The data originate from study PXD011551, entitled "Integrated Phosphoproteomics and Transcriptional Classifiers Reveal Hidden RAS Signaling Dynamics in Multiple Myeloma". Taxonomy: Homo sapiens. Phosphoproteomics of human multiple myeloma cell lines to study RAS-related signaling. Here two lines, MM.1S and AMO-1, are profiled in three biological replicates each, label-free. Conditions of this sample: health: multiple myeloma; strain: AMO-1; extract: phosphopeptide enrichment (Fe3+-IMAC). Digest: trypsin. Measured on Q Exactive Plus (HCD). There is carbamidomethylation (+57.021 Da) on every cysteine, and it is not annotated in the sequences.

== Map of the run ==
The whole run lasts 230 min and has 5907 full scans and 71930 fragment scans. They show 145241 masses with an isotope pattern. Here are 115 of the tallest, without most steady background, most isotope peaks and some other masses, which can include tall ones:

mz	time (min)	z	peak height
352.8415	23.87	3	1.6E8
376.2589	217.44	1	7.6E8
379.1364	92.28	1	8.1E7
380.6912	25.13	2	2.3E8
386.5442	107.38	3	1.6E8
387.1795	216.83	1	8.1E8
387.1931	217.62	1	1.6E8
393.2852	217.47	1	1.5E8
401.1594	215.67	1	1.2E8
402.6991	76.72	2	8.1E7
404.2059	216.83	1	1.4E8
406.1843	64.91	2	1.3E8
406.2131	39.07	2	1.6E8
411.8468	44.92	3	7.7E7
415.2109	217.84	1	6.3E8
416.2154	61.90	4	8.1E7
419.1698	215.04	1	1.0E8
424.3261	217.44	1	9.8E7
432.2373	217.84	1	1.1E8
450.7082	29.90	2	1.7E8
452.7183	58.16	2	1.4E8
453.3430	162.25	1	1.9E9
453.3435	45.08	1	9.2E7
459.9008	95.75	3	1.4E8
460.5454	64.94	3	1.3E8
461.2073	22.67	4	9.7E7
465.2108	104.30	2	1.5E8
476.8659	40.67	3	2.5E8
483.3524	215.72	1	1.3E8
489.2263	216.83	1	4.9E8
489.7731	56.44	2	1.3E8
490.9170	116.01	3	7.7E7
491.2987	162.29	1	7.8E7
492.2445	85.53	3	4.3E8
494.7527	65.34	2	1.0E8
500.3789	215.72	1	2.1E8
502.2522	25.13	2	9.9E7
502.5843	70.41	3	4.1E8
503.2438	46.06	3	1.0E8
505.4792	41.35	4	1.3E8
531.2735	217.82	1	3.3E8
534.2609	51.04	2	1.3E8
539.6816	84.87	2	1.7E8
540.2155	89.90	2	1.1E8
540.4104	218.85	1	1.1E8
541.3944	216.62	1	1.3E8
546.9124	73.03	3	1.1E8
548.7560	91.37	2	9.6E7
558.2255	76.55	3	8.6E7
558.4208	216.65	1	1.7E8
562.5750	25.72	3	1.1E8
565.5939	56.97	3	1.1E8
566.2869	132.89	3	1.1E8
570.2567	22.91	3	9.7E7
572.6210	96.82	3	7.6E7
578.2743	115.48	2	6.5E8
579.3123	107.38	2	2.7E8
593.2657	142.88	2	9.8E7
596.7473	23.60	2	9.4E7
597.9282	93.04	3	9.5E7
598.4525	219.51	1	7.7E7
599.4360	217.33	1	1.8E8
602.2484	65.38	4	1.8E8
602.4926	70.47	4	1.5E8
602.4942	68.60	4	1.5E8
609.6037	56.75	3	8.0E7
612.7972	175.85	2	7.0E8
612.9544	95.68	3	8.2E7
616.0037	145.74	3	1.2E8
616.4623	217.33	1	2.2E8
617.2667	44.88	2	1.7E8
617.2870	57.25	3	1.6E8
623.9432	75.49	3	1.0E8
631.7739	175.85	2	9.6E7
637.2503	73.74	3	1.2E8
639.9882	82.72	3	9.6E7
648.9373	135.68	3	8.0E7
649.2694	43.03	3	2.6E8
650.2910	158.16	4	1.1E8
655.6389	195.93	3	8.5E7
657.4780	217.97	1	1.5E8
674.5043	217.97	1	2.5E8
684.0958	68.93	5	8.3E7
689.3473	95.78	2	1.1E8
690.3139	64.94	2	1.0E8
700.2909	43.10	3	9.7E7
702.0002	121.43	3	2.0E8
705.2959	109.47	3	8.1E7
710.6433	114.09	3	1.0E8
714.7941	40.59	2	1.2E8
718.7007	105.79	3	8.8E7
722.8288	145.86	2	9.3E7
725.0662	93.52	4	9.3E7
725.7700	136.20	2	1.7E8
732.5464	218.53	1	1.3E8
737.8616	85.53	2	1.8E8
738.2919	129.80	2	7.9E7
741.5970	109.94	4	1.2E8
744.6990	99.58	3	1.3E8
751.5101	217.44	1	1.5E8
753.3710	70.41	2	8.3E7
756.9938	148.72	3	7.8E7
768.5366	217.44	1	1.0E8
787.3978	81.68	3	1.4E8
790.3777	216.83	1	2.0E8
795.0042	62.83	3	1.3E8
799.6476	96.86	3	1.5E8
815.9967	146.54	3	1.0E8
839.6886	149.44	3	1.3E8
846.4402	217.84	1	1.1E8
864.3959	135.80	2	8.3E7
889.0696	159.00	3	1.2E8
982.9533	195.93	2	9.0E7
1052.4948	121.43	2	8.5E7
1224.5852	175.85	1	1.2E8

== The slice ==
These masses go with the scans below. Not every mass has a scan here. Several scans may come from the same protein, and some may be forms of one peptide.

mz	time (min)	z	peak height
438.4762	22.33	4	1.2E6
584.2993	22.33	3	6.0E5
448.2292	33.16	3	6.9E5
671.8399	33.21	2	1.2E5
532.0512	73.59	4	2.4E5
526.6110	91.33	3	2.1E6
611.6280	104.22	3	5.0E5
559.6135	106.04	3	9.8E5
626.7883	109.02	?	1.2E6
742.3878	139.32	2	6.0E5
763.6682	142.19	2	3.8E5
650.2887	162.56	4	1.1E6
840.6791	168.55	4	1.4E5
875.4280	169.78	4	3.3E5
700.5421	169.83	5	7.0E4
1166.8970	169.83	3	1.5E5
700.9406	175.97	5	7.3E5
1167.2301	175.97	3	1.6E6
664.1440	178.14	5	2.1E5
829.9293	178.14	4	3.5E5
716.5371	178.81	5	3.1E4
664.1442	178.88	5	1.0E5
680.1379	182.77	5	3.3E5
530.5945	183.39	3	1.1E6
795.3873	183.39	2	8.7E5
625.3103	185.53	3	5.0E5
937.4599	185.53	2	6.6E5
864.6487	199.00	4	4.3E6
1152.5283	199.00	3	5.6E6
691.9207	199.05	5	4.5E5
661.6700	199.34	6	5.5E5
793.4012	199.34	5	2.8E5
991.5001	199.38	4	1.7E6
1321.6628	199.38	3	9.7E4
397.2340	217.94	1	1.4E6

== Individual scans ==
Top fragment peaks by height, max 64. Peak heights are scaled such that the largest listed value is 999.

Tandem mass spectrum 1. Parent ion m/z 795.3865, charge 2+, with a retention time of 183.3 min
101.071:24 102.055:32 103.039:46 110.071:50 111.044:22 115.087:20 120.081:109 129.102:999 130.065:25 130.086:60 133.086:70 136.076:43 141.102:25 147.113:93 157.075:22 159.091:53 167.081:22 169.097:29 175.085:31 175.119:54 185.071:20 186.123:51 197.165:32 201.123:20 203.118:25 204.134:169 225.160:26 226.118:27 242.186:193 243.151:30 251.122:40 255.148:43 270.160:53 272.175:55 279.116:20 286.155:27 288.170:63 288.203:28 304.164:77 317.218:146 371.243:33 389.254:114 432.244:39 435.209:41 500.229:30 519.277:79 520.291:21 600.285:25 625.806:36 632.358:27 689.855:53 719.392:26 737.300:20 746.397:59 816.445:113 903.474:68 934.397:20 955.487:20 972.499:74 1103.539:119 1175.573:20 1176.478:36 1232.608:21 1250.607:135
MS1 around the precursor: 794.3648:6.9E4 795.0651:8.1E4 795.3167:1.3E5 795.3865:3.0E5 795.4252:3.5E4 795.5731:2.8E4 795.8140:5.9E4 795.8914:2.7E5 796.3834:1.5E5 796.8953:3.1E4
Assignments: 147.113 -> y_1 +K; 204.134 -> y_2 +G; 317.218 -> y_3 +L; 432.244 -> y_4 +D; 519.277 -> y_5 +S; 632.358 -> y_6 +L; 719.392 -> y_7 +S; 816.445 -> y_8 +P; 903.474 -> y_9 +S; 242.186 -> b_2 +LK; 389.254 -> b_3 +F; 520.291 -> b_4 +M; 129.102 -> y_1-H2O; 130.086 -> y_1-NH3; 186.123 -> y_2-H2O; 972.499 -> y_10-H3PO4; 1103.539 -> y_11-H3PO4; 1250.607 -> y_12-H3PO4; 625.806 -> y_12-H3PO4^2; 689.855 -> y_13-H3PO4^2; 225.160 -> b_2-NH3; 371.243 -> b_3-H2O; 1175.573 -> b_11-H3PO4; 746.397 -> precursor-H3PO4^2; 201.123 -> internal SL; 251.122 -> internal FM-CO; 279.116 -> internal FM; 120.081 -> F immonium
Proposed peptide: LKFMS(ph)SPSLSDLGK
Probability: 90%
Competing matches: LKFMSS(ph)PSLSDLGK, 10%

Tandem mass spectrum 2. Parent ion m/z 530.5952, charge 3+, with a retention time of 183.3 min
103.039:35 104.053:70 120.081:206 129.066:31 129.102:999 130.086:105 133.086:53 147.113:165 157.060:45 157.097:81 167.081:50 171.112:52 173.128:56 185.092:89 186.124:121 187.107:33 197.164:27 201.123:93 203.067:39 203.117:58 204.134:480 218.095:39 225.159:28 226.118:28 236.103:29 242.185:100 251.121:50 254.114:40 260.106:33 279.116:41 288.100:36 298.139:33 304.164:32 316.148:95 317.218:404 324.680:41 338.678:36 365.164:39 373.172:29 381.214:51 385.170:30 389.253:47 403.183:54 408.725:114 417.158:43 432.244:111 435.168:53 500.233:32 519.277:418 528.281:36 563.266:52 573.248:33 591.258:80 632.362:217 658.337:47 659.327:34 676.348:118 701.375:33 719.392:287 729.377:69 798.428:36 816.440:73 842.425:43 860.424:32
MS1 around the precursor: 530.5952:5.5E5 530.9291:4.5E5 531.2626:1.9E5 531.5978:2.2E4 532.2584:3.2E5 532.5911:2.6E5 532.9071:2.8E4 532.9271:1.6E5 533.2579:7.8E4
The same neutral mass as scan 1, in a different charge state and at about the same time. A modification may sit on another residue here, which would move the fragments between the two sites. Shared peaks include scan 1's y_1, y_2, y_3, y_4, y_5, y_6, y_7 and y_8.
Assignments: 147.113 -> y_1 +K; 204.134 -> y_2 +G; 317.218 -> y_3 +L; 432.244 -> y_4 +D; 519.277 -> y_5 +S; 632.362 -> y_6 +L; 719.392 -> y_7 +S; 816.440 -> y_8 +P; 408.725 -> y_8^2; 242.185 -> b_2 +LK; 389.253 -> b_3 +F; 304.164 -> b_5^2 +MS; 129.102 -> y_1-H2O; 130.086 -> y_1-NH3; 187.107 -> y_2-NH3; 701.375 -> y_7-H2O; 798.428 -> y_8-H2O; 225.159 -> b_2-NH3; 186.124 -> b_3-H2O^2; 676.348 -> b_6-H3PO4; 338.678 -> b_6-H3PO4^2; 860.424 -> b_8-H3PO4; 157.097 -> internal PS-CO; 167.081 -> internal PS-H2O; 171.112 -> internal LG; 173.128 -> internal SL-CO; 185.092 -> internal PS; 201.123 -> internal SL; 203.067 -> internal SD; 251.121 -> internal FM-CO; 279.116 -> internal FM; 298.139 -> internal LSD-H2O; 316.148 -> internal LSD; 373.172 -> internal SDLG; 403.183 -> internal SLSD; 500.233 -> internal PSLSD; 104.053 -> M immonium; 120.081 -> F immonium
Proposed peptide: LKFMSS(ph)PSLSDLGK
Probability: 70%
Competing matches: LKFMS(ph)SPSLSDLGK, 30%

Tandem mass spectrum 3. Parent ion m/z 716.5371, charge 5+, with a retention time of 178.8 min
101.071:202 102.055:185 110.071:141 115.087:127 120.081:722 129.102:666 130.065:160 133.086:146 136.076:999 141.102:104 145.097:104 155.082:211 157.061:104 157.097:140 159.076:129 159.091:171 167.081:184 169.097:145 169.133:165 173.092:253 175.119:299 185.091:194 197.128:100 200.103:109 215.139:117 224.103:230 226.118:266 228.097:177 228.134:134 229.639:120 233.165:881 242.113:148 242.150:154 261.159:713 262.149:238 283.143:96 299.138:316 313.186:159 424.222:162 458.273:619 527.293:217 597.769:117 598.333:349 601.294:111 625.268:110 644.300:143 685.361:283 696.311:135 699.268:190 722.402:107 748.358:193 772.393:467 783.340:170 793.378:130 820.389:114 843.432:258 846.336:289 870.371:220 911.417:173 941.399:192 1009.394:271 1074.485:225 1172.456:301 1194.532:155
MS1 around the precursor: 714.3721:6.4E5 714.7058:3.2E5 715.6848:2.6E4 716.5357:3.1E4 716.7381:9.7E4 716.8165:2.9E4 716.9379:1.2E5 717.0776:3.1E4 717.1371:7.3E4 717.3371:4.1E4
Assignments: 175.119 -> y_1 +R; 262.149 -> y_2 +S; 458.273 -> y_4 +PV; 229.639 -> y_4^2; 625.268 -> y_5 +S(ph); 696.311 -> y_6 +A; 783.340 -> y_7 +S; 870.371 -> y_8 +S; 941.399 -> y_9 +A; 228.134 -> b_2 +IN; 820.389 -> b_7; 1194.532 -> b_11; 597.769 -> b_11^2; 527.293 -> y_5-H3PO4; 598.333 -> y_6-H3PO4; 685.361 -> y_7-H3PO4; 772.393 -> y_8-H3PO4; 843.432 -> y_9-H3PO4; 793.378 -> b_16-H2O^2; 224.103 -> internal GPS-H2O; 226.118 -> internal PAG; 242.113 -> internal GPS; 313.186 -> internal LQA; 101.071 -> Q immonium; 136.076 -> Y immonium
Proposed peptide: INKTS(ph)PVTASDPAGPSYAAATLQASSAASSAS(ph)PVSR
Probability: 75%
Competing matches: INKT(ph)SPVTASDPAGPSYAAATLQASSAASSAS(ph)PVSR, 15%; something unlisted, 10%

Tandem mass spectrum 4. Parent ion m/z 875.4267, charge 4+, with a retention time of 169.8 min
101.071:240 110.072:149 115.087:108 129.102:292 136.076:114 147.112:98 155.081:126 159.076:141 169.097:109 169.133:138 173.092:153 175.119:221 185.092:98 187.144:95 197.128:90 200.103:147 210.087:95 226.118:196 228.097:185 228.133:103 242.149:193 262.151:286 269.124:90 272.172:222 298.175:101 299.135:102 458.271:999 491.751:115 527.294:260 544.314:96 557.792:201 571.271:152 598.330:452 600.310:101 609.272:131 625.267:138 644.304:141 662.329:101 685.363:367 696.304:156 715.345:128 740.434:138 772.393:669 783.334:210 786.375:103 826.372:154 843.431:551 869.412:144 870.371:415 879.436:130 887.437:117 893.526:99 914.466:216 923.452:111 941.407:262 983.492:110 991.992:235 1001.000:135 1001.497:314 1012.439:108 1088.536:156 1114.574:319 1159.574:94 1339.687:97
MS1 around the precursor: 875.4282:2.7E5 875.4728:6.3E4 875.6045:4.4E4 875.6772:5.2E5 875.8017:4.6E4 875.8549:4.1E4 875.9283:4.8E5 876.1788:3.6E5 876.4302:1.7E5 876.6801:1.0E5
Assignments: 175.119 -> y_1 +R; 262.151 -> y_2 +S; 458.271 -> y_4 +PV; 625.267 -> y_5 +S(ph); 696.304 -> y_6 +A; 783.334 -> y_7 +S; 870.371 -> y_8 +S; 941.407 -> y_9 +A; 1012.439 -> y_10 +A; 228.133 -> b_2 +IN; 544.314 -> b_5 +KTS; 740.434 -> b_7 +PV; 1114.574 -> b_11; 557.792 -> b_11^2; 1339.687 -> b_14 +PAG; 879.436 -> b_18^2; 1001.000 -> b_21^2 +AAT; 527.294 -> y_5-H3PO4; 598.330 -> y_6-H3PO4; 685.363 -> y_7-H3PO4; 772.393 -> y_8-H3PO4; 843.431 -> y_9-H3PO4; 914.466 -> y_10-H3PO4; 1001.497 -> y_11-H3PO4; 1088.536 -> y_12-H3PO4; 1159.574 -> y_13-H3PO4; 991.992 -> b_21-H2O^2; 155.081 -> internal GP; 159.076 -> internal AS; 169.097 -> internal PA; 169.133 -> internal PV-CO; 173.092 -> internal TA; 185.092 -> internal SP; 197.128 -> internal PV; 200.103 -> internal QA; 226.118 -> internal PAG; 242.149 -> internal LQ; 298.175 -> internal PVT; 571.271 -> internal PVTASD; 101.071 -> Q immonium; 136.076 -> Y immonium
Proposed peptide: INKTSPVTASDPAGPSYAAATLQASSAASSAS(ph)PVSR
Probability: 99%
Competing matches: nothing close

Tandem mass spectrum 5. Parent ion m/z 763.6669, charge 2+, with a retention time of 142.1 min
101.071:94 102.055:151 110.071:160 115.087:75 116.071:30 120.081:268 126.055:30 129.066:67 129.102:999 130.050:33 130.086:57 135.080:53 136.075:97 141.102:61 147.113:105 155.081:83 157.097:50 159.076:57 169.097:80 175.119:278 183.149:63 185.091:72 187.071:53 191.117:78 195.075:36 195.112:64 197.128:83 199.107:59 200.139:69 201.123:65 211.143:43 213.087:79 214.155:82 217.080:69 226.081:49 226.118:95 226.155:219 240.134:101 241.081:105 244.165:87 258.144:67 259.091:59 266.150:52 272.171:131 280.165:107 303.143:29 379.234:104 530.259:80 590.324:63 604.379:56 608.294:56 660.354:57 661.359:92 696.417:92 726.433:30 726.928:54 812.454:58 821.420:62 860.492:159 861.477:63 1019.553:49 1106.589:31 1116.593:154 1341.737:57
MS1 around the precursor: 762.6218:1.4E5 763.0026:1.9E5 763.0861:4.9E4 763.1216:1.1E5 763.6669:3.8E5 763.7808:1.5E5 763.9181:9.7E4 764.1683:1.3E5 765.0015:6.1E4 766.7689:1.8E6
Assignments: no ion series assigned
Proposed peptide: no peptide assigned

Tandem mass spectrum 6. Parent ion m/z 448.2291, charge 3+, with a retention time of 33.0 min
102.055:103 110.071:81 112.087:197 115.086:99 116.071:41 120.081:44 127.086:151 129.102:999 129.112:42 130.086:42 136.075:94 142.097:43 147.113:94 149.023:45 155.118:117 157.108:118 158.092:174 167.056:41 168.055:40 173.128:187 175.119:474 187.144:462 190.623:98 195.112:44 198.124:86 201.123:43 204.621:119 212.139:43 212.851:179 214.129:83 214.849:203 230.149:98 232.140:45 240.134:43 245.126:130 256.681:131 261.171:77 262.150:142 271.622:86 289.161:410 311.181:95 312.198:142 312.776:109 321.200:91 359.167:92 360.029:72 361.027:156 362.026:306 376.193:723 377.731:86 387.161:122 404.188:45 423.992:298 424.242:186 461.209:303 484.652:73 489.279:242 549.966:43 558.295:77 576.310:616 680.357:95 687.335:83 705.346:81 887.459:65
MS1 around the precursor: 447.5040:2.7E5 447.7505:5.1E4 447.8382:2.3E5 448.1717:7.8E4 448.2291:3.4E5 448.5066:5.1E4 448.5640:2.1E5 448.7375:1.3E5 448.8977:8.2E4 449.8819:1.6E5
Assignments: 175.119 -> y_1 +R; 262.150 -> y_2 +S; 376.193 -> y_3 +N; 489.279 -> y_4 +I; 576.310 -> y_5 +S; 705.346 -> y_6 +E; 230.149 -> b_2 +TK; 157.108 -> y_1-H2O; 158.092 -> y_1-NH3; 245.126 -> y_2-NH3; 359.167 -> y_3-NH3; 558.295 -> y_5-H2O; 687.335 -> y_6-H2O; 887.459 -> y_8-H3PO4; 212.139 -> b_2-H2O; 102.055 -> E immonium; 112.087 -> R-NH3 immonium; 129.112 -> R immonium
Proposed peptide: TKKS(ph)LESINSR
Probability: 95%
Competing matches: nothing close

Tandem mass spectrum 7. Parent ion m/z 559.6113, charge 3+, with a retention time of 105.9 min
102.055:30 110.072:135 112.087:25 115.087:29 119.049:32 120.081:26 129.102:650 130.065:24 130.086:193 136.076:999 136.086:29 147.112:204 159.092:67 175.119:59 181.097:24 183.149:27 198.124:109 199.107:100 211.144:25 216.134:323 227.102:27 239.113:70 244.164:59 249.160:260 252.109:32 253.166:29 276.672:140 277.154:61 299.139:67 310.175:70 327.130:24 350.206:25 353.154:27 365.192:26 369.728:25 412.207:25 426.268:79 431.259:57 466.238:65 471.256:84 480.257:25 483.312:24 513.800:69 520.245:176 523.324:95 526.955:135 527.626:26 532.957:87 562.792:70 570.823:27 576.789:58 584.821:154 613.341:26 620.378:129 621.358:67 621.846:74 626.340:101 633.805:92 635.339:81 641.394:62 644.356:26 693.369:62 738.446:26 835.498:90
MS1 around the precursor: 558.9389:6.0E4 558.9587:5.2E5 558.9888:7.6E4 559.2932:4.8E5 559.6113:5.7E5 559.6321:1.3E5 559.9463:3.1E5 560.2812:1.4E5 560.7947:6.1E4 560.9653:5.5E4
Assignments: 147.112 -> y_1 +K; 310.175 -> y_2 +Y; 483.312 -> b_4; 520.245 -> b_9^2; 576.789 -> b_10^2 +L; 633.805 -> b_11^2 +N; 129.102 -> y_1-H2O; 130.086 -> y_1-NH3; 253.166 -> b_2-NH3; 276.672 -> b_5-H3PO4^2; 350.206 -> b_6-H3PO4^2; 471.256 -> b_9-H3PO4^2; 584.821 -> b_11-H3PO4^2; 635.339 -> b_12-H3PO4^2; 526.955 -> precursor-H3PO4^3; 112.087 -> R-NH3 immonium; 120.081 -> F immonium; 136.076 -> Y immonium
Proposed peptide: LRGRS(ph)FAGNLNTYK
Probability: 90%
Competing matches: nothing close

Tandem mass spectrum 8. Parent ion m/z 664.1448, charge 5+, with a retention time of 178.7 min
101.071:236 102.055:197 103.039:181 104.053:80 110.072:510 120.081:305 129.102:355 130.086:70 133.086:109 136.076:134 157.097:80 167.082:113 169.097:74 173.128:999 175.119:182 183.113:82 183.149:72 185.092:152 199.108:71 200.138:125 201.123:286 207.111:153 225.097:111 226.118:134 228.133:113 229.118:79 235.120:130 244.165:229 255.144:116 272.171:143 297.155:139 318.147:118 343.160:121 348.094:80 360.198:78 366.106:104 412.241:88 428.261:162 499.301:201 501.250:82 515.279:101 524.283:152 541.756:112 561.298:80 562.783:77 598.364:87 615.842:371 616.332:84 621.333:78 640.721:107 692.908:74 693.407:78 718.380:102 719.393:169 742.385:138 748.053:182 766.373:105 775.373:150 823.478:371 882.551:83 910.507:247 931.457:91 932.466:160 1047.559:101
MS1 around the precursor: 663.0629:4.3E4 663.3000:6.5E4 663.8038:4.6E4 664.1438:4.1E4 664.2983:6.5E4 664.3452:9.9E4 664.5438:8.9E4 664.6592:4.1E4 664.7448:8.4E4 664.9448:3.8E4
Assignments: 175.119 -> y_1 +R; 272.171 -> y_2 +P; 428.261 -> y_4 +GV; 499.301 -> y_5 +A; 598.364 -> y_6 +V; 823.478 -> y_8 +PQ; 412.241 -> y_8^2; 910.507 -> y_9 +S; 1047.559 -> y_10 +H; 524.283 -> y_10^2; 748.053 -> y_21^3; 201.123 -> b_2 +TV; 255.144 -> y_2-NH3; 515.279 -> y_10-H2O^2; 183.113 -> b_2-H2O; 173.128 -> a_2; 129.102 -> internal GV-CO; 157.097 -> internal GV; 167.082 -> internal PS-H2O; 185.092 -> internal PS; 199.108 -> internal PT; 200.138 -> internal QV-CO; 225.097 -> internal HS; 226.118 -> internal PQ; 228.133 -> internal QV; 235.120 -> internal PH; 348.094 -> internal PST(ph)-H2O; 366.106 -> internal PST(ph); 101.071 -> Q immonium; 102.055 -> E immonium; 110.072 -> H immonium; 120.081 -> F immonium
Proposed peptide: TVPST(ph)PTLVVPHRTDGFAEAIHSPQVAGVPR
Probability: 55%
Competing matches: TVPS(ph)TPTLVVPHRTDGFAEAIHSPQVAGVPR, 15%; TVPSTPT(ph)LVVPHRTDGFAEAIHSPQVAGVPR, 10%; something unlisted, 20%

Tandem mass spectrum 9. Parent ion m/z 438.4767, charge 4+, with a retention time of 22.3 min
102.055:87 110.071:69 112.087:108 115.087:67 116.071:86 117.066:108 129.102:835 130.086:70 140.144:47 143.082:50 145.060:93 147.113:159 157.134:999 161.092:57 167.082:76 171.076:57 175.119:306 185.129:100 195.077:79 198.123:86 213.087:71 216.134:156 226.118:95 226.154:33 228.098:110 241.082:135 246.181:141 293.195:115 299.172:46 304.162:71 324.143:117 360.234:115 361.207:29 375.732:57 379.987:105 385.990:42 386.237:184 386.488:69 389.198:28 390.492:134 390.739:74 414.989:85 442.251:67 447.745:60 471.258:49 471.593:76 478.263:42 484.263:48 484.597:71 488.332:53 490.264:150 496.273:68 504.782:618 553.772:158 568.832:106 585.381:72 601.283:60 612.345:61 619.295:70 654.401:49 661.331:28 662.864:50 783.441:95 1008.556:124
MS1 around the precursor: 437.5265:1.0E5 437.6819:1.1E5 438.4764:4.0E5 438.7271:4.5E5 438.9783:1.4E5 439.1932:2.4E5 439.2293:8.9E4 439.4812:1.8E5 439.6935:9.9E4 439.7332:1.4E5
Assignments: 175.119 -> y_1 +R; 360.234 -> y_3 +GK; 488.332 -> y_4 +K; 585.381 -> y_5 +P; 293.195 -> y_5^2; 553.772 -> y_9^2; 661.331 -> y_11^2 +SK; 185.129 -> b_2 +AI; 654.401 -> y_6-H3PO4; 783.441 -> y_7-H3PO4; 1008.556 -> y_9-H3PO4; 504.782 -> y_9-H3PO4^2; 568.832 -> y_10-H3PO4^2; 612.345 -> y_11-H3PO4^2; 662.864 -> y_12-H3PO4^2; 157.134 -> a_2; 102.055 -> E immonium; 112.087 -> R-NH3 immonium
Proposed peptide: AIGSTSKPQES(ph)PKGKR
Probability: 99%
Competing matches: nothing close

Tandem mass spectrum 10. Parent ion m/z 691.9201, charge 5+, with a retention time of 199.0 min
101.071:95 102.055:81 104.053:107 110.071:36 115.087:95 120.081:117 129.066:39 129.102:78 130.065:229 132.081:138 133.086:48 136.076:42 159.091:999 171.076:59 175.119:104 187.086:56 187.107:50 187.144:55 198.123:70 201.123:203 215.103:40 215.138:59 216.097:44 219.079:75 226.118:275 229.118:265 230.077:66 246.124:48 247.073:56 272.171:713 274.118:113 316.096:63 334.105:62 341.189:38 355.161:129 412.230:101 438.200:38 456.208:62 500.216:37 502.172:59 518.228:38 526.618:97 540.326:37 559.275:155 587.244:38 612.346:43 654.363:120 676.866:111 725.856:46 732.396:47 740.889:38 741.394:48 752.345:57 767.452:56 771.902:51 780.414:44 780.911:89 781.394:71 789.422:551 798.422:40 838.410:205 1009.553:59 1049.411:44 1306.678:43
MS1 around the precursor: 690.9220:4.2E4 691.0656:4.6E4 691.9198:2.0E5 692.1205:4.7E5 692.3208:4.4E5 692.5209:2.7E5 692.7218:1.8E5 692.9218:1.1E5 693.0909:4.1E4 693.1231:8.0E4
Assignments: 175.119 -> y_1 +R; 272.171 -> y_2 +P; 752.345 -> y_6; 725.856 -> y_12^2; 838.410 -> y_14^2 +PQ; 559.275 -> y_14^3; 229.118 -> b_2 +VE; 518.228 -> b_5 +MGT; 1049.411 -> b_10; 341.189 -> y_3-H3PO4; 412.230 -> y_4-H3PO4; 540.326 -> y_5-H3PO4; 654.363 -> y_6-H3PO4; 767.452 -> y_7-H3PO4; 1009.553 -> y_9-H3PO4; 612.346 -> y_11-H3PO4^2; 676.866 -> y_12-H3PO4^2; 740.889 -> y_13-H3PO4^2; 789.422 -> y_14-H3PO4^2; 500.216 -> b_5-H2O; 587.244 -> b_6-H2O; 201.123 -> a_2; 187.107 -> internal DV-CO; 187.144 -> internal TL-CO; 198.123 -> internal PQ-CO; 215.103 -> internal DV; 215.138 -> internal TL; 216.097 -> internal SQ; 219.079 -> internal MS; 226.118 -> internal PQ; 230.077 -> internal ND; 246.124 -> internal SW-CO; 247.073 -> internal DM; 274.118 -> internal SW; 316.096 -> internal DMS-H2O; 334.105 -> internal DMS; 355.161 -> internal PQE; 456.208 -> internal PQET; 101.071 -> Q immonium; 102.055 -> E immonium; 104.053 -> M immonium; 159.091 -> W immonium; 741.394 -> y_13-H3PO4^2 iso1
Proposed peptide: VEMGTSSQNDVDMSWIPQETLNQINKAS(ph)PR
Probability: 99%
Competing matches: nothing close

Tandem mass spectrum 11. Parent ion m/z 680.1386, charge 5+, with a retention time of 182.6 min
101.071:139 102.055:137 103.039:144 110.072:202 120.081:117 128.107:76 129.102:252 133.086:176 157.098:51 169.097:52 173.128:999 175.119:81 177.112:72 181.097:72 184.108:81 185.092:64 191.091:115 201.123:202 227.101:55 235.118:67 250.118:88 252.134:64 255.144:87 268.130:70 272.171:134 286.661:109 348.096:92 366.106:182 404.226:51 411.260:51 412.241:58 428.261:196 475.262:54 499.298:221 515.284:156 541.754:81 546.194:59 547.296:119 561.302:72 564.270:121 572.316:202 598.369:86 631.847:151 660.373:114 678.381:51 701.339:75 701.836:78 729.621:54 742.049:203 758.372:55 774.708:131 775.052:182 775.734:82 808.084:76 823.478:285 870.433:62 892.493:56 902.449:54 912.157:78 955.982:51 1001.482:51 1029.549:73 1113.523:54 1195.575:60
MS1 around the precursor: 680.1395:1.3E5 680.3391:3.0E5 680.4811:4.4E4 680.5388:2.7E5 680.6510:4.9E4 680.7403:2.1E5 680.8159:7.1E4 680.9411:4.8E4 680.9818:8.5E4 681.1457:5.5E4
Assignments: 175.119 -> y_1 +R; 272.171 -> y_2 +P; 428.261 -> y_4 +GV; 499.298 -> y_5 +A; 598.369 -> y_6 +V; 823.478 -> y_8 +PQ; 412.241 -> y_8^2; 564.270 -> y_10^2 +HS(ph); 774.708 -> y_21^3; 201.123 -> b_2 +TV; 255.144 -> y_2-NH3; 892.493 -> y_9-H3PO4; 1029.549 -> y_10-H3PO4; 515.284 -> y_10-H3PO4^2; 1195.575 -> b_22-NH3^2; 173.128 -> a_2; 129.102 -> internal GV-CO; 157.098 -> internal GV; 185.092 -> internal PS; 235.118 -> internal PH; 348.096 -> internal PST(ph)-H2O; 366.106 -> internal PST(ph); 411.260 -> internal PTLV; 101.071 -> Q immonium; 102.055 -> E immonium; 110.072 -> H immonium; 120.081 -> F immonium
Proposed peptide: TVPST(ph)PTLVVPHRTDGFAEAIHS(ph)PQVAGVPR
Probability: 50%
Competing matches: TVPS(ph)TPTLVVPHRTDGFAEAIHS(ph)PQVAGVPR, 20%; TVPSTPT(ph)LVVPHRTDGFAEAIHS(ph)PQVAGVPR, 10%; TVPSTPTLVVPHRT(ph)DGFAEAIHS(ph)PQVAGVPR, 10%

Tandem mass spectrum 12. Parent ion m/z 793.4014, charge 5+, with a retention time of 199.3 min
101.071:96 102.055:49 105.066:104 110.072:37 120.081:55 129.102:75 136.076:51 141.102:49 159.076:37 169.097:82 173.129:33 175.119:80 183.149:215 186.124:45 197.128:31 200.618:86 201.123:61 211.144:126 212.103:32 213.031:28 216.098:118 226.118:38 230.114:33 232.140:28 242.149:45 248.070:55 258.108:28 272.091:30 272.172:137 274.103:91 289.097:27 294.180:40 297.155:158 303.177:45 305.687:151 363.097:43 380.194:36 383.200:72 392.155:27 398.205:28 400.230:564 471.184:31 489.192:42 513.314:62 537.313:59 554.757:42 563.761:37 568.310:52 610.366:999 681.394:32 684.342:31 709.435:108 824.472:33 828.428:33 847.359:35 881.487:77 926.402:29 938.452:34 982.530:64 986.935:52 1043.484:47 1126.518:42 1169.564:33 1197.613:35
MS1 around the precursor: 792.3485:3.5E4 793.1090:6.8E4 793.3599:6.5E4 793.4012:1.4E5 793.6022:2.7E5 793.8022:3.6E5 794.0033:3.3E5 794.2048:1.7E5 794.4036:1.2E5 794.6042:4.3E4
Assignments: 175.119 -> y_1 +R; 232.140 -> y_2 +G; 303.177 -> y_3 +A; 400.230 -> y_4 +P; 200.618 -> y_4^2; 513.314 -> y_5 +L; 610.366 -> y_6 +P; 305.687 -> y_6^2; 709.435 -> y_7 +V; 881.487 -> y_9 +GD; 982.530 -> y_10 +T; 1197.613 -> y_12 +SQ; 129.102 -> b_2^2 +KK; 926.402 -> b_7; 1126.518 -> b_9 +TV; 563.761 -> b_9^2; 684.342 -> b_11^2 +IQ; 986.935 -> b_16^2; 1043.484 -> b_17^2 +L; 383.200 -> y_4-NH3; 828.428 -> b_7-H3PO4; 554.757 -> b_9-H2O^2; 141.102 -> internal PA-CO; 159.076 -> internal TG; 169.097 -> internal PA; 173.129 -> internal TV-CO; 183.149 -> internal LP-CO; 197.128 -> internal VP; 201.123 -> internal TV; 211.144 -> internal LP; 212.103 -> internal QT-H2O; 216.098 -> internal SQ; 226.118 -> internal PAG; 230.114 -> internal QT; 242.149 -> internal IQ; 258.108 -> internal QE; 274.103 -> internal TGD; 289.097 -> internal QC; 297.155 -> internal PAQ; 398.205 -> internal PAQT; 568.310 -> internal PAQTGL; 101.071 -> Q immonium; 102.055 -> E immonium
Proposed peptide: KKS(ph)MEELTVIQCTSQELPAQTGLLSQTGDVPLPAGR
Probability: 85%
Competing matches: something unlisted, 15%

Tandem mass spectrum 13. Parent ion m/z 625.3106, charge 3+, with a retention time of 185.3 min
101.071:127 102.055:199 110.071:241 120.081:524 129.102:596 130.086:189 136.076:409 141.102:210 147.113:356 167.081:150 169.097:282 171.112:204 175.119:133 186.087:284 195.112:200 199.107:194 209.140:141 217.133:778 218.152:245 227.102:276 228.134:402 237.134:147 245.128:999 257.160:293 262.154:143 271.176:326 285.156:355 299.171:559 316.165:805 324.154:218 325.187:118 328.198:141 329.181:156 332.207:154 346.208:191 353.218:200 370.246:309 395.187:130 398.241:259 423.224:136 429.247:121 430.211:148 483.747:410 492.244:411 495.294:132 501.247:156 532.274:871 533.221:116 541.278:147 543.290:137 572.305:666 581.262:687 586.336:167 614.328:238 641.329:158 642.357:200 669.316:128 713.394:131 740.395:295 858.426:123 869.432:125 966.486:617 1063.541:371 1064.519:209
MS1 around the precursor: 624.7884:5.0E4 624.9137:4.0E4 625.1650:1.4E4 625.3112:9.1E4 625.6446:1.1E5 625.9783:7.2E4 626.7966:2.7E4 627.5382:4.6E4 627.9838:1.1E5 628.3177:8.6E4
Assignments: 147.113 -> y_1 +K; 218.152 -> y_2 +A; 346.208 -> y_3 +Q; 572.305 -> y_5 +PE; 581.262 -> y_10^2; 171.112 -> b_2 +LG; 228.134 -> b_3 +G; 299.171 -> b_4 +A; 398.241 -> b_5 +V; 495.294 -> b_6 +P; 642.357 -> b_7 +F; 713.394 -> b_8 +A; 129.102 -> y_1-H2O; 130.086 -> y_1-NH3; 328.198 -> y_3-H2O; 329.181 -> y_3-NH3; 641.329 -> y_6-H3PO4; 740.395 -> y_7-H3PO4; 869.432 -> y_8-H3PO4; 966.486 -> y_9-H3PO4; 483.747 -> y_9-H3PO4^2; 1063.541 -> y_10-H3PO4; 532.274 -> y_10-H3PO4^2; 271.176 -> a_4; 370.246 -> a_5; 141.102 -> internal AP-CO; 169.097 -> internal AP; 186.087 -> internal GGA; 195.112 -> internal PP; 199.107 -> internal PE-CO; 217.133 -> internal PF-CO; 227.102 -> internal PE; 245.128 -> internal PF; 285.156 -> internal GGAV; 316.165 -> internal PFA; 324.154 -> internal PPE; 325.187 -> internal GAVP; 423.224 -> internal PPEV; 101.071 -> Q immonium; 102.055 -> E immonium; 120.081 -> F immonium
Proposed peptide: LGGAVPFAPPEVS(ph)PEQAK
Probability: 99%
Competing matches: nothing close

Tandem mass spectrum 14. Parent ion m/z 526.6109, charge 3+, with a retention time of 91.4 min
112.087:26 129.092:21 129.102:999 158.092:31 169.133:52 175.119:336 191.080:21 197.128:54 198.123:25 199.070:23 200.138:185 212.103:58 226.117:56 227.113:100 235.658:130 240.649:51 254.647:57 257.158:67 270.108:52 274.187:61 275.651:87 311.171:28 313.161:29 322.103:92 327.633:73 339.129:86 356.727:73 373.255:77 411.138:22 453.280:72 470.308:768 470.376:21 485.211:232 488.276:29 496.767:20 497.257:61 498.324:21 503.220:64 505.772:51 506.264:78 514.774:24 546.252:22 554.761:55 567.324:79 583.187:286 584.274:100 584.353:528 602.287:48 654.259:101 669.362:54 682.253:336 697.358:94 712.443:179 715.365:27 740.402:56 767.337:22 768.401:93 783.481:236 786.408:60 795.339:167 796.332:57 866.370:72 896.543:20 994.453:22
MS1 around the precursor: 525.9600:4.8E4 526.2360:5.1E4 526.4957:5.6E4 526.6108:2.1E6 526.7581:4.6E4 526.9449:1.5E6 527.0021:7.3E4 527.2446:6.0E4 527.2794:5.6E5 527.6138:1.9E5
Assignments: 175.119 -> y_1 +R; 274.187 -> y_2 +V; 373.255 -> y_3 +V; 470.308 -> y_4 +P; 235.658 -> y_4^2; 584.353 -> y_5 +N; 712.443 -> y_6 +K; 356.727 -> y_6^2; 783.481 -> y_7 +A; 498.324 -> y_9^2 +VL; 411.138 -> b_3 +SRS(ph); 583.187 -> b_5 +GD; 682.253 -> b_6 +V; 795.339 -> b_7 +L; 866.370 -> b_8 +A; 554.761 -> b_10^2 +KN; 158.092 -> y_1-NH3; 257.158 -> y_2-NH3; 453.280 -> y_4-NH3; 567.324 -> y_5-NH3; 227.113 -> b_2-NH3; 313.161 -> b_3-H3PO4; 485.211 -> b_5-H3PO4; 584.274 -> b_6-H3PO4; 697.358 -> b_7-H3PO4; 768.401 -> b_8-H3PO4; 505.772 -> b_10-H3PO4^2; 546.252 -> b_10-NH3^2; 654.259 -> a_6; 169.133 -> internal PV-CO; 197.128 -> internal PV; 200.138 -> internal AK; 212.103 -> internal NP; 311.171 -> internal NPV; 112.087 -> R-NH3 immonium
Proposed peptide: SRS(ph)GDVLAKNPVVR
Probability: 85%
Competing matches: S(ph)RSGDVLAKNPVVR, 15%

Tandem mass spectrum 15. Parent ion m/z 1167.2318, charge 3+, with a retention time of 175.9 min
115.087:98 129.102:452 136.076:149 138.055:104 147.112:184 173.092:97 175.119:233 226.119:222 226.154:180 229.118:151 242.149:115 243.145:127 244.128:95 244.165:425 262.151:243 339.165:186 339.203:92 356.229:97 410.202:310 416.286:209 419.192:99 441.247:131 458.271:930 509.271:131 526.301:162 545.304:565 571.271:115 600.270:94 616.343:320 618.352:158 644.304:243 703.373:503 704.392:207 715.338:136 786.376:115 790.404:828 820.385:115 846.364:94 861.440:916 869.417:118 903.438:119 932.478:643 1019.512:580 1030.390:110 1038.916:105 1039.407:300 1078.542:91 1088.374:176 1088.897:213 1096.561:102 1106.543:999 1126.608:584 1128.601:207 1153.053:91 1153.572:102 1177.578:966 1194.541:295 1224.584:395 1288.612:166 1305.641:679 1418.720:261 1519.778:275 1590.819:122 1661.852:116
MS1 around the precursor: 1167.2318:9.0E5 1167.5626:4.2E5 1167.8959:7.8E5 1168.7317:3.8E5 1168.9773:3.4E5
Assignments: 175.119 -> y_1 +R; 262.151 -> y_2 +S; 458.271 -> y_4 +PV; 545.304 -> y_5 +S; 616.343 -> y_6 +A; 703.373 -> y_7 +S; 790.404 -> y_8 +S; 861.440 -> y_9 +A; 932.478 -> y_10 +A; 1019.512 -> y_11 +S; 1106.543 -> y_12 +S; 1177.578 -> y_13 +A; 1305.641 -> y_14 +Q; 1418.720 -> y_15 +L; 1519.778 -> y_16 +T; 1590.819 -> y_17 +A; 1661.852 -> y_18 +A; 356.229 -> b_3 +INK; 1194.541 -> b_11; 441.247 -> y_4-NH3; 1288.612 -> y_14-NH3; 339.203 -> b_3-NH3; 526.301 -> b_5-H3PO4; 903.438 -> b_8-H2O; 1096.561 -> b_11-H3PO4; 173.092 -> internal TA; 226.119 -> internal PAG; 242.149 -> internal LQ; 243.145 -> internal NK; 244.128 -> internal AAT; 410.202 -> internal PAGPS; 419.192 -> internal PSYA; 571.271 -> internal PVTASD; 136.076 -> Y immonium
Proposed peptide: INKTS(ph)PVTASDPAGPSYAAATLQASSAASSASPVSR picked at isotope +1
Probability: 85%
Competing matches: INKT(ph)SPVTASDPAGPSYAAATLQASSAASSASPVSR picked at isotope +1, 5%

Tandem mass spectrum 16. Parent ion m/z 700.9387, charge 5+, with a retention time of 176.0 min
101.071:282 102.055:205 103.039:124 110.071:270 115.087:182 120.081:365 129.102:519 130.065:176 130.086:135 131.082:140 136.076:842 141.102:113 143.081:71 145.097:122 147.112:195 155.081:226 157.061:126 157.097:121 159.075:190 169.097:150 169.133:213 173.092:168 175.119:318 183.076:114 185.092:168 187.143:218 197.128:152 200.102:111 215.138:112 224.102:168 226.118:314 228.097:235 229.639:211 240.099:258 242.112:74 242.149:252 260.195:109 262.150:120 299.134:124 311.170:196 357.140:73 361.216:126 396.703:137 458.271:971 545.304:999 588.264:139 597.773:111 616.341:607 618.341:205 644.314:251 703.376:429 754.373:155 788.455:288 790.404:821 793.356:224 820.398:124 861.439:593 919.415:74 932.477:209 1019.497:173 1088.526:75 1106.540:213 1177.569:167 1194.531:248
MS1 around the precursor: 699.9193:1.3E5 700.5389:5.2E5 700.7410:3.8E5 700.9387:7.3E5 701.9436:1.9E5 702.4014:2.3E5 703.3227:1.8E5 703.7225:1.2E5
Assignments: 175.119 -> y_1 +R; 262.150 -> y_2 +S; 361.216 -> y_3 +V; 458.271 -> y_4 +P; 229.639 -> y_4^2; 545.304 -> y_5 +S; 616.341 -> y_6 +A; 703.376 -> y_7 +S; 790.404 -> y_8 +S; 861.439 -> y_9 +A; 932.477 -> y_10 +A; 1019.497 -> y_11 +S; 1106.540 -> y_12 +S; 1177.569 -> y_13 +A; 820.398 -> b_7; 1194.531 -> b_11; 597.773 -> b_11^2; 919.415 -> b_18^2; 1088.526 -> y_12-H2O; 644.314 -> y_14-H2O^2; 793.356 -> b_16-H2O^2; 115.087 -> internal AA-CO; 131.082 -> internal AS-CO; 141.102 -> internal PA-CO; 143.081 -> internal AA; 145.097 -> internal TA-CO; 155.081 -> internal GP; 157.097 -> internal PS-CO; 159.075 -> internal AS; 169.097 -> internal PA; 169.133 -> internal PV-CO; 173.092 -> internal TA; 185.092 -> internal PS; 187.143 -> internal TL-CO; 197.128 -> internal PV; 200.102 -> internal QA; 215.138 -> internal TL; 224.102 -> internal GPS-H2O; 226.118 -> internal PAG; 242.112 -> internal GPS; 242.149 -> internal LQ; 101.071 -> Q immonium; 136.076 -> Y immonium
Proposed peptide: INKTS(ph)PVTASDPAGPSYAAATLQASSAASSASPVSR picked at isotope +2
Probability: 60%
Competing matches: INKT(ph)SPVTASDPAGPSYAAATLQASSAASSASPVSR picked at isotope +2, 10%; INKT(ph)SPVTASDPAGPSYAAATLQ(deam)ASSAASSASPVSR picked at isotope +1, 10%; something unlisted, 20%

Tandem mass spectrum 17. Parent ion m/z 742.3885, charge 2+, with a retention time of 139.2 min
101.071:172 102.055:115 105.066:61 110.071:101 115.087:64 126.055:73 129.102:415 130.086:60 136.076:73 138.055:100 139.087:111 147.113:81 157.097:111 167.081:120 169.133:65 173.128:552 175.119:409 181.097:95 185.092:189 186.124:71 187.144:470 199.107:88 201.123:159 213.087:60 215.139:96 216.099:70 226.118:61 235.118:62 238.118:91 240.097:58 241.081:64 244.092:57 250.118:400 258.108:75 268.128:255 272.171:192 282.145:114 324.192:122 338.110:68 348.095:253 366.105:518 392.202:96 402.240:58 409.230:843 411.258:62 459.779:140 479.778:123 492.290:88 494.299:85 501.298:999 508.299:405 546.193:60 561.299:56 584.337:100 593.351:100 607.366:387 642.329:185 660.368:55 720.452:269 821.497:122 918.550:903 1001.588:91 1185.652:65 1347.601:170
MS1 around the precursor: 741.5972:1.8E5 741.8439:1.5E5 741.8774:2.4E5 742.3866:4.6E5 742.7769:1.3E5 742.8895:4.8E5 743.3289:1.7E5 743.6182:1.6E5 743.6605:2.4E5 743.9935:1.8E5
Assignments: 175.119 -> y_1 +R; 409.230 -> y_3 +PH; 508.299 -> y_4 +V; 607.366 -> y_5 +V; 720.452 -> y_6 +L; 821.497 -> y_7 +T; 918.550 -> y_8 +P; 459.779 -> y_8^2; 642.329 -> y_11^2 +PST(ph); 201.123 -> b_2 +TV; 392.202 -> y_3-NH3; 1001.588 -> y_9-H3PO4; 501.298 -> y_9-H3PO4^2; 173.128 -> a_2; 157.097 -> internal PS-CO; 167.081 -> internal PS-H2O; 181.097 -> internal PT-H2O; 185.092 -> internal PS; 187.144 -> internal TL-CO; 199.107 -> internal PT; 215.139 -> internal TL; 235.118 -> internal PH; 348.095 -> internal PST(ph)-H2O; 366.105 -> internal PST(ph); 411.258 -> internal PTLV; 110.071 -> H immonium
Proposed peptide: TVPST(ph)PTLVVPHR
Probability: 98%
Competing matches: nothing close

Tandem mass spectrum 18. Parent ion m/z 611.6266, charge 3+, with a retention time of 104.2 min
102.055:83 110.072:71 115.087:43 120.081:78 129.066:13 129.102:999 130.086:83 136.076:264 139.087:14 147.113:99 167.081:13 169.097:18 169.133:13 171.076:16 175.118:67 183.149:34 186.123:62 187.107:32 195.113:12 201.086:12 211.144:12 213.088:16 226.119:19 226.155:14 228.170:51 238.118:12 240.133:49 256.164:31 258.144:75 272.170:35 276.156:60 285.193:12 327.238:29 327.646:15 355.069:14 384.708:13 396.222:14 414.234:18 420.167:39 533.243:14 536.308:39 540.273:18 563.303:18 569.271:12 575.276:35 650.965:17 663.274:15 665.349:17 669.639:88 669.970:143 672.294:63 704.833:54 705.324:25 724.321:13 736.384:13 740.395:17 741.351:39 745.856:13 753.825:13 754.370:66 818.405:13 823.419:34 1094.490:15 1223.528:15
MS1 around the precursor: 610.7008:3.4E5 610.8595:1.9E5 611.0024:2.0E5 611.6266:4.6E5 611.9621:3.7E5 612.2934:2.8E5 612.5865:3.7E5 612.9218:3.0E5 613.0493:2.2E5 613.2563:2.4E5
Assignments: 147.113 -> y_1 +K; 276.156 -> y_2 +E; 536.308 -> y_4 +FL; 665.349 -> y_5 +E; 736.384 -> y_6 +A; 823.419 -> y_7 +S; 753.825 -> y_13^2; 228.170 -> b_2 +VK; 327.238 -> b_3 +V; 129.102 -> y_1-H2O; 130.086 -> y_1-NH3; 258.144 -> y_2-H2O; 1094.490 -> y_10-H3PO4; 1223.528 -> y_11-H3PO4; 704.833 -> y_13-H3PO4^2; 754.370 -> y_14-H3PO4^2; 818.405 -> y_15-H3PO4^2; 211.144 -> b_2-NH3; 285.193 -> internal KVG; 414.234 -> internal VGKE; 102.055 -> E immonium; 120.081 -> F immonium
Proposed peptide: VKVGKEDSS(ph)SAEFLEK
Probability: 50%
Competing matches: VKVGKEDS(ph)SSAEFLEK, 45%

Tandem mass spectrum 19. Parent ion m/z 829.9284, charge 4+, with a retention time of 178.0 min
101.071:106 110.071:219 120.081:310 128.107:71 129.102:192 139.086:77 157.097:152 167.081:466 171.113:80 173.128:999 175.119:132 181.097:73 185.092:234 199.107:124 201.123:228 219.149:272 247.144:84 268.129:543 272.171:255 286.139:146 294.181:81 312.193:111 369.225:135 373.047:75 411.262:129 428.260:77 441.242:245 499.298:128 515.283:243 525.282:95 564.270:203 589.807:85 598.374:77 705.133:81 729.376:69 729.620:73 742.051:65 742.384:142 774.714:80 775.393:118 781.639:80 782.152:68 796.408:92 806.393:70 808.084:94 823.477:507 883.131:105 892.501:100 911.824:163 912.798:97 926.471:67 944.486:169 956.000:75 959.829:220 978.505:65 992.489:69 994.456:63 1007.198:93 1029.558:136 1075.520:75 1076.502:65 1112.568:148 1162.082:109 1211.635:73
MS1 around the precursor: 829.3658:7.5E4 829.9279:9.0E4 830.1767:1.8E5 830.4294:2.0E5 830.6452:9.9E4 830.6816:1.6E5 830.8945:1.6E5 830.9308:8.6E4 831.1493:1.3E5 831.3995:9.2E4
Assignments: 175.119 -> y_1 +R; 272.171 -> y_2 +P; 428.260 -> y_4 +GV; 499.298 -> y_5 +A; 823.477 -> y_8 +PQV; 564.270 -> y_10^2 +HS(ph); 774.714 -> y_21^3; 944.486 -> y_26^3; 201.123 -> b_2 +TV; 892.501 -> y_9-H3PO4; 1029.558 -> y_10-H3PO4; 515.283 -> y_10-H3PO4^2; 1112.568 -> y_21-H3PO4^2; 1211.635 -> y_23-H3PO4^2; 173.128 -> a_2; 129.102 -> internal GV-CO; 157.097 -> internal GV; 167.081 -> internal PS-H2O; 171.113 -> internal VA; 181.097 -> internal TP-H2O; 185.092 -> internal PS; 199.107 -> internal TP; 268.129 -> internal PST-H2O; 286.139 -> internal PST; 294.181 -> internal PTL-H2O; 312.193 -> internal PTL; 411.262 -> internal PTLV; 101.071 -> Q immonium; 110.071 -> H immonium; 120.081 -> F immonium
Proposed peptide: TVPSTPTLVVPHRTDGFAEAIHS(ph)PQVAGVPR
Probability: 90%
Competing matches: nothing close

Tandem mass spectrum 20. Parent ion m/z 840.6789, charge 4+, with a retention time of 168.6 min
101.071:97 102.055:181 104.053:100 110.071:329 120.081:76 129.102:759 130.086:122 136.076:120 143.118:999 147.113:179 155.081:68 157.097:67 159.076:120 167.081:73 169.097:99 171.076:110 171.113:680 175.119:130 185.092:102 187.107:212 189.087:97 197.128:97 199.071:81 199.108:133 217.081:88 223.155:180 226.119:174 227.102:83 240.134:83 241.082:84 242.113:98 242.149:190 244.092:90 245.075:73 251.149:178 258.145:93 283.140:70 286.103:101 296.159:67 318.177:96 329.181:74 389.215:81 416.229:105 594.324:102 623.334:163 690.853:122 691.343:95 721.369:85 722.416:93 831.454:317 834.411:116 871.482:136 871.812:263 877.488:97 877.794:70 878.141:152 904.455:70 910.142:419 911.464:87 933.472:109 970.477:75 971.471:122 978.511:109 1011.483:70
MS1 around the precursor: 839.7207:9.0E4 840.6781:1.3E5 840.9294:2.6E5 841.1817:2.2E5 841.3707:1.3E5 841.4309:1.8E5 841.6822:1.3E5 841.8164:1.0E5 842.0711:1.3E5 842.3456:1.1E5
Assignments: 147.113 -> y_1 +K; 318.177 -> y_3 +GN; 389.215 -> y_4 +A; 834.411 -> y_9; 933.472 -> y_10 +V; 623.334 -> y_13^2 +PSK; 877.794 -> y_26^3; 910.142 -> y_27^3 +P; 171.113 -> b_2 +GI; 242.149 -> b_3 +A; 329.181 -> b_4 +S; 129.102 -> y_1-H2O; 130.086 -> y_1-NH3; 143.118 -> a_2; 296.159 -> internal PPT; 594.324 -> internal PPTANI; 104.053 -> M immonium
Proposed peptide: GIASTSDPPTANIKPT(ph)PVVSTPSKVTAAAMAGNK
Probability: 25%
Competing matches: GIASTSDPPTANIKPTPVVST(ph)PSKVTAAAMAGNK, 20%; GIASTS(ph)DPPTANIKPTPVVSTPSKVTAAAMAGNK, 15%; GIASTSDPPTANIKPTPVVS(ph)TPSKVTAAAMAGNK, 15%; something unlisted, 25%

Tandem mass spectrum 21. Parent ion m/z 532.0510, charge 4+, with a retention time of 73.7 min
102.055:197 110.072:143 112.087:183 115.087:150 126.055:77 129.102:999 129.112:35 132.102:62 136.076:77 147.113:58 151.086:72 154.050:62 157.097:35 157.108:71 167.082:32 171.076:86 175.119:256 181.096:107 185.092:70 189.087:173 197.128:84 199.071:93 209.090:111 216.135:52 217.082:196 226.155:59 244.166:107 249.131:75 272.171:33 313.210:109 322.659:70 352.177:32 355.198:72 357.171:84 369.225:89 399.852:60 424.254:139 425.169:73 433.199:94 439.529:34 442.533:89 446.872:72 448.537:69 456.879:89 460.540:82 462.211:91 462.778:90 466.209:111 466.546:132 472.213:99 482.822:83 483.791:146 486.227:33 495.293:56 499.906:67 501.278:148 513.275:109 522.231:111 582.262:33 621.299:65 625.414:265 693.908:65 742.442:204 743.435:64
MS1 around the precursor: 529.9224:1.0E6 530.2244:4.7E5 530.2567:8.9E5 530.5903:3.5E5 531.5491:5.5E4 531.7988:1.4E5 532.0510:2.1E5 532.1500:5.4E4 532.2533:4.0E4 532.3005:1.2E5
Assignments: no ion series assigned
Proposed peptide: no peptide assigned

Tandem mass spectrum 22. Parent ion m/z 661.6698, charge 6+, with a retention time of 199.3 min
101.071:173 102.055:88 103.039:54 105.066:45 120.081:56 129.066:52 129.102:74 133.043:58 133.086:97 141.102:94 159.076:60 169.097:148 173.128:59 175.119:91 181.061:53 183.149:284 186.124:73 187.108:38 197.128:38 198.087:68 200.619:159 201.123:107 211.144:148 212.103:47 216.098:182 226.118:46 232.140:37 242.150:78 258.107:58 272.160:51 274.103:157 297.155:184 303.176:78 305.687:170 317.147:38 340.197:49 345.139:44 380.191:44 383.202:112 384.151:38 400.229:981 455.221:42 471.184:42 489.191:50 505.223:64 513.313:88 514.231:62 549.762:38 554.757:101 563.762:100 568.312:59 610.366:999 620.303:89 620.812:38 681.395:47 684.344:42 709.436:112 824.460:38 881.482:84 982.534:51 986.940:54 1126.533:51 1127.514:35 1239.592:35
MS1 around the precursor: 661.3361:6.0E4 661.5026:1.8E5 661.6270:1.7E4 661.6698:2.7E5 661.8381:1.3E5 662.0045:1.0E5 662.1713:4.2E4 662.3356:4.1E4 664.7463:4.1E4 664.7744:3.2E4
Assignments: 175.119 -> y_1 +R; 232.140 -> y_2 +G; 303.176 -> y_3 +A; 400.229 -> y_4 +P; 200.619 -> y_4^2; 513.313 -> y_5 +L; 610.366 -> y_6 +P; 305.687 -> y_6^2; 709.436 -> y_7 +V; 824.460 -> y_8 +D; 881.482 -> y_9 +G; 982.534 -> y_10 +T; 129.102 -> b_2^2 +KK; 514.231 -> b_8^2; 563.762 -> b_9^2 +V; 1239.592 -> b_10 +I; 620.303 -> b_10^2; 986.940 -> b_16^2; 1127.514 -> b_19^2 +LPA; 383.202 -> y_4-NH3; 505.223 -> b_8-H2O^2; 554.757 -> b_9-H2O^2; 129.066 -> internal AG; 141.102 -> internal PA-CO; 159.076 -> internal TG; 169.097 -> internal PA; 173.128 -> internal TV-CO; 183.149 -> internal LP-CO; 197.128 -> internal VP; 198.087 -> internal SQ-H2O; 201.123 -> internal TV; 211.144 -> internal LP; 216.098 -> internal SQ; 226.118 -> internal PAG; 242.150 -> internal IQ; 258.107 -> internal QE; 272.160 -> internal TGL; 274.103 -> internal TGD; 297.155 -> internal PAQ; 317.147 -> internal TSQ; 345.139 -> internal SQE; 455.221 -> internal PAQTG; 568.312 -> internal PAQTGL; 101.071 -> Q immonium; 102.055 -> E immonium; 133.043 -> C(cam) immonium
Proposed peptide: KKS(ph)MEELTVIQCTSQELPAQTGLLSQTGDVPLPAGR picked at isotope +2
Probability: 70%
Competing matches: KKSMEELT(ph)VIQCTSQELPAQTGLLSQTGDVPLPAGR picked at isotope +2, 20%

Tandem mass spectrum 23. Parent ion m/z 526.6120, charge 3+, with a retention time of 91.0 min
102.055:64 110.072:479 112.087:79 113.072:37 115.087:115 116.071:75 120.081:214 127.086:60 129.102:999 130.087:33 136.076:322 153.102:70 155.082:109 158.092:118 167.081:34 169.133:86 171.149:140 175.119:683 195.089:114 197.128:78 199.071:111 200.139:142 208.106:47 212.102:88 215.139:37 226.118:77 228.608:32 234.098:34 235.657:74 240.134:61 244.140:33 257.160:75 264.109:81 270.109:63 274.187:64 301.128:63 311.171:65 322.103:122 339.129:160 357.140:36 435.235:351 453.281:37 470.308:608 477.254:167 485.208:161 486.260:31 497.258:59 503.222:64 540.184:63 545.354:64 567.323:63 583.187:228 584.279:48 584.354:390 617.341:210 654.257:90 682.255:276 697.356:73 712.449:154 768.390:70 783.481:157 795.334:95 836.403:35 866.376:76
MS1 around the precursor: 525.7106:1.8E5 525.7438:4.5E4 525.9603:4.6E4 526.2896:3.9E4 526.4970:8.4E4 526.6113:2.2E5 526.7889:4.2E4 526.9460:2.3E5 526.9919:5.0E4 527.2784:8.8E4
The same precursor as scan 14 and at about the same time. Recurring here: scan 14's b_8, y_1, y_2, y_4, y_4^2, y_5, y_6 and y_7.
Assignments: 175.119 -> y_1 +R; 274.187 -> y_2 +V; 470.308 -> y_4 +PV; 235.657 -> y_4^2; 584.354 -> y_5 +N; 712.449 -> y_6 +K; 783.481 -> y_7 +A; 244.140 -> b_2 +SR; 583.187 -> b_5 +S(ph)GD; 682.255 -> b_6 +V; 795.334 -> b_7 +L; 866.376 -> b_8 +A; 158.092 -> y_1-NH3; 257.160 -> y_2-NH3; 453.281 -> y_4-NH3; 567.323 -> y_5-NH3; 485.208 -> b_5-H3PO4; 584.279 -> b_6-H3PO4; 697.356 -> b_7-H3PO4; 654.257 -> a_6; 311.171 -> internal NPV; 112.087 -> R-NH3 immonium
Proposed peptide: SRS(ph)GDVLAKNPVVR
Probability: 90%
Competing matches: S(ph)RSGDVLAKNPVVR, 10%

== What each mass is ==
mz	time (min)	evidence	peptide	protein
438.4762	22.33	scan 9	AIGSTSKPQES(ph)PKGKR	XRCC1
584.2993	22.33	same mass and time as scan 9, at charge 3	AIGSTSKPQES(ph)PKGKR	XRCC1
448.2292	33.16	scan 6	TKKS(ph)LESINSR	RPL30
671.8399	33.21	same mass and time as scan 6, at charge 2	TKKS(ph)LESINSR	RPL30
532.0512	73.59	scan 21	no label	-
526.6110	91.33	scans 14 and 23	SRS(ph)GDVLAKNPVVR (site uncertain)	PRR5
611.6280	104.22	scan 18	VKVGKEDSS(ph)SAEFLEK (site uncertain)	SNX1
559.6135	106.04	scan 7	LRGRS(ph)FAGNLNTYK	PFKP
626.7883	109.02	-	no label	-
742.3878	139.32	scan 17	TVPST(ph)PTLVVPHR	TPR
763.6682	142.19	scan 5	no label	-
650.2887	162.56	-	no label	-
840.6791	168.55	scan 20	GIASTSDPPTANIKPT(ph)PVVSTPSKVTAAAMAGNK (only a guess)	TPR, if the peptide is right
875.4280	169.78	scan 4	INKTSPVTASDPAGPSYAAATLQASSAASSAS(ph)PVSR	XRCC1
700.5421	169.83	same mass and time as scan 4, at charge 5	INKTSPVTASDPAGPSYAAATLQASSAASSAS(ph)PVSR	XRCC1
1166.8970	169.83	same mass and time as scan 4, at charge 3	INKTSPVTASDPAGPSYAAATLQASSAASSAS(ph)PVSR	XRCC1
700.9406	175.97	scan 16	INKTS(ph)PVTASDPAGPSYAAATLQASSAASSASPVSR picked at isotope +2 (modification uncertain)	XRCC1
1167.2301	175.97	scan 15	INKTS(ph)PVTASDPAGPSYAAATLQASSAASSASPVSR picked at isotope +1 (site uncertain)	XRCC1
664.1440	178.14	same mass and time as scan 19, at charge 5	TVPSTPTLVVPHRTDGFAEAIHS(ph)PQVAGVPR	TPR
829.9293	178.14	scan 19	TVPSTPTLVVPHRTDGFAEAIHS(ph)PQVAGVPR	TPR
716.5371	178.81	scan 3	INKTS(ph)PVTASDPAGPSYAAATLQASSAASSAS(ph)PVSR (site uncertain)	XRCC1
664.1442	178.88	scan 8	TVPST(ph)PTLVVPHRTDGFAEAIHSPQVAGVPR (site uncertain)	TPR
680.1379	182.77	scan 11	TVPST(ph)PTLVVPHRTDGFAEAIHS(ph)PQVAGVPR (site uncertain)	TPR
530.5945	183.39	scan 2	LKFMSS(ph)PSLSDLGK (site uncertain)	PRR5
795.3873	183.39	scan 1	LKFMS(ph)SPSLSDLGK (site uncertain)	PRR5
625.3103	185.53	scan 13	LGGAVPFAPPEVS(ph)PEQAK	Uncharacterized protein FLJ45252 (Q6ZSR9)
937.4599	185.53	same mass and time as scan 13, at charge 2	LGGAVPFAPPEVS(ph)PEQAK	Uncharacterized protein FLJ45252 (Q6ZSR9)
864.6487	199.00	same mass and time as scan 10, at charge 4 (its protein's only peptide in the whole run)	VEMGTSSQNDVDMSWIPQETLNQINKAS(ph)PR	SSR1 (rests on one peptide)
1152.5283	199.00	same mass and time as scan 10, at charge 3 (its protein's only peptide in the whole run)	VEMGTSSQNDVDMSWIPQETLNQINKAS(ph)PR	SSR1 (rests on one peptide)
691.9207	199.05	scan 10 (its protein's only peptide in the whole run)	VEMGTSSQNDVDMSWIPQETLNQINKAS(ph)PR	SSR1 (rests on one peptide)
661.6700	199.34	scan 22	KKS(ph)MEELTVIQCTSQELPAQTGLLSQTGDVPLPAGR picked at isotope +2 (site uncertain)	Uncharacterized protein FLJ45252 (Q6ZSR9)
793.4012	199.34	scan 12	KKS(ph)MEELTVIQCTSQELPAQTGLLSQTGDVPLPAGR	Uncharacterized protein FLJ45252 (Q6ZSR9)
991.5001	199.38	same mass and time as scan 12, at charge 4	KKS(ph)MEELTVIQCTSQELPAQTGLLSQTGDVPLPAGR	Uncharacterized protein FLJ45252 (Q6ZSR9)
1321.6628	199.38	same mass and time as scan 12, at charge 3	KKS(ph)MEELTVIQCTSQELPAQTGLLSQTGDVPLPAGR	Uncharacterized protein FLJ45252 (Q6ZSR9)
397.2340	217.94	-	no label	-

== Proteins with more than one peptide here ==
- Scans 1, 2, 14 and 23: 2 peptides of Proline-rich protein 5 (PRR5, P85299). These scans cover residues 7-20 and 238-251 of its 388 residues.
- Scans 3, 4, 9, 15 and 16: 2 peptides of DNA repair protein XRCC1 (XRCC1, P18887). These scans cover residues 195-246 of its 633 residues.
- Scans 8, 11, 17 and 19: 2 peptides of Nucleoprotein TPR (TPR, P12270). These scans cover residues 2133-2163 of its 2363 residues. Scan 20 may belong here too.
- Scans 12, 13 and 22: 2 peptides of Uncharacterized protein FLJ45252 (Q6ZSR9). These scans cover residues 81-98 and 173-208 of its 355 residues.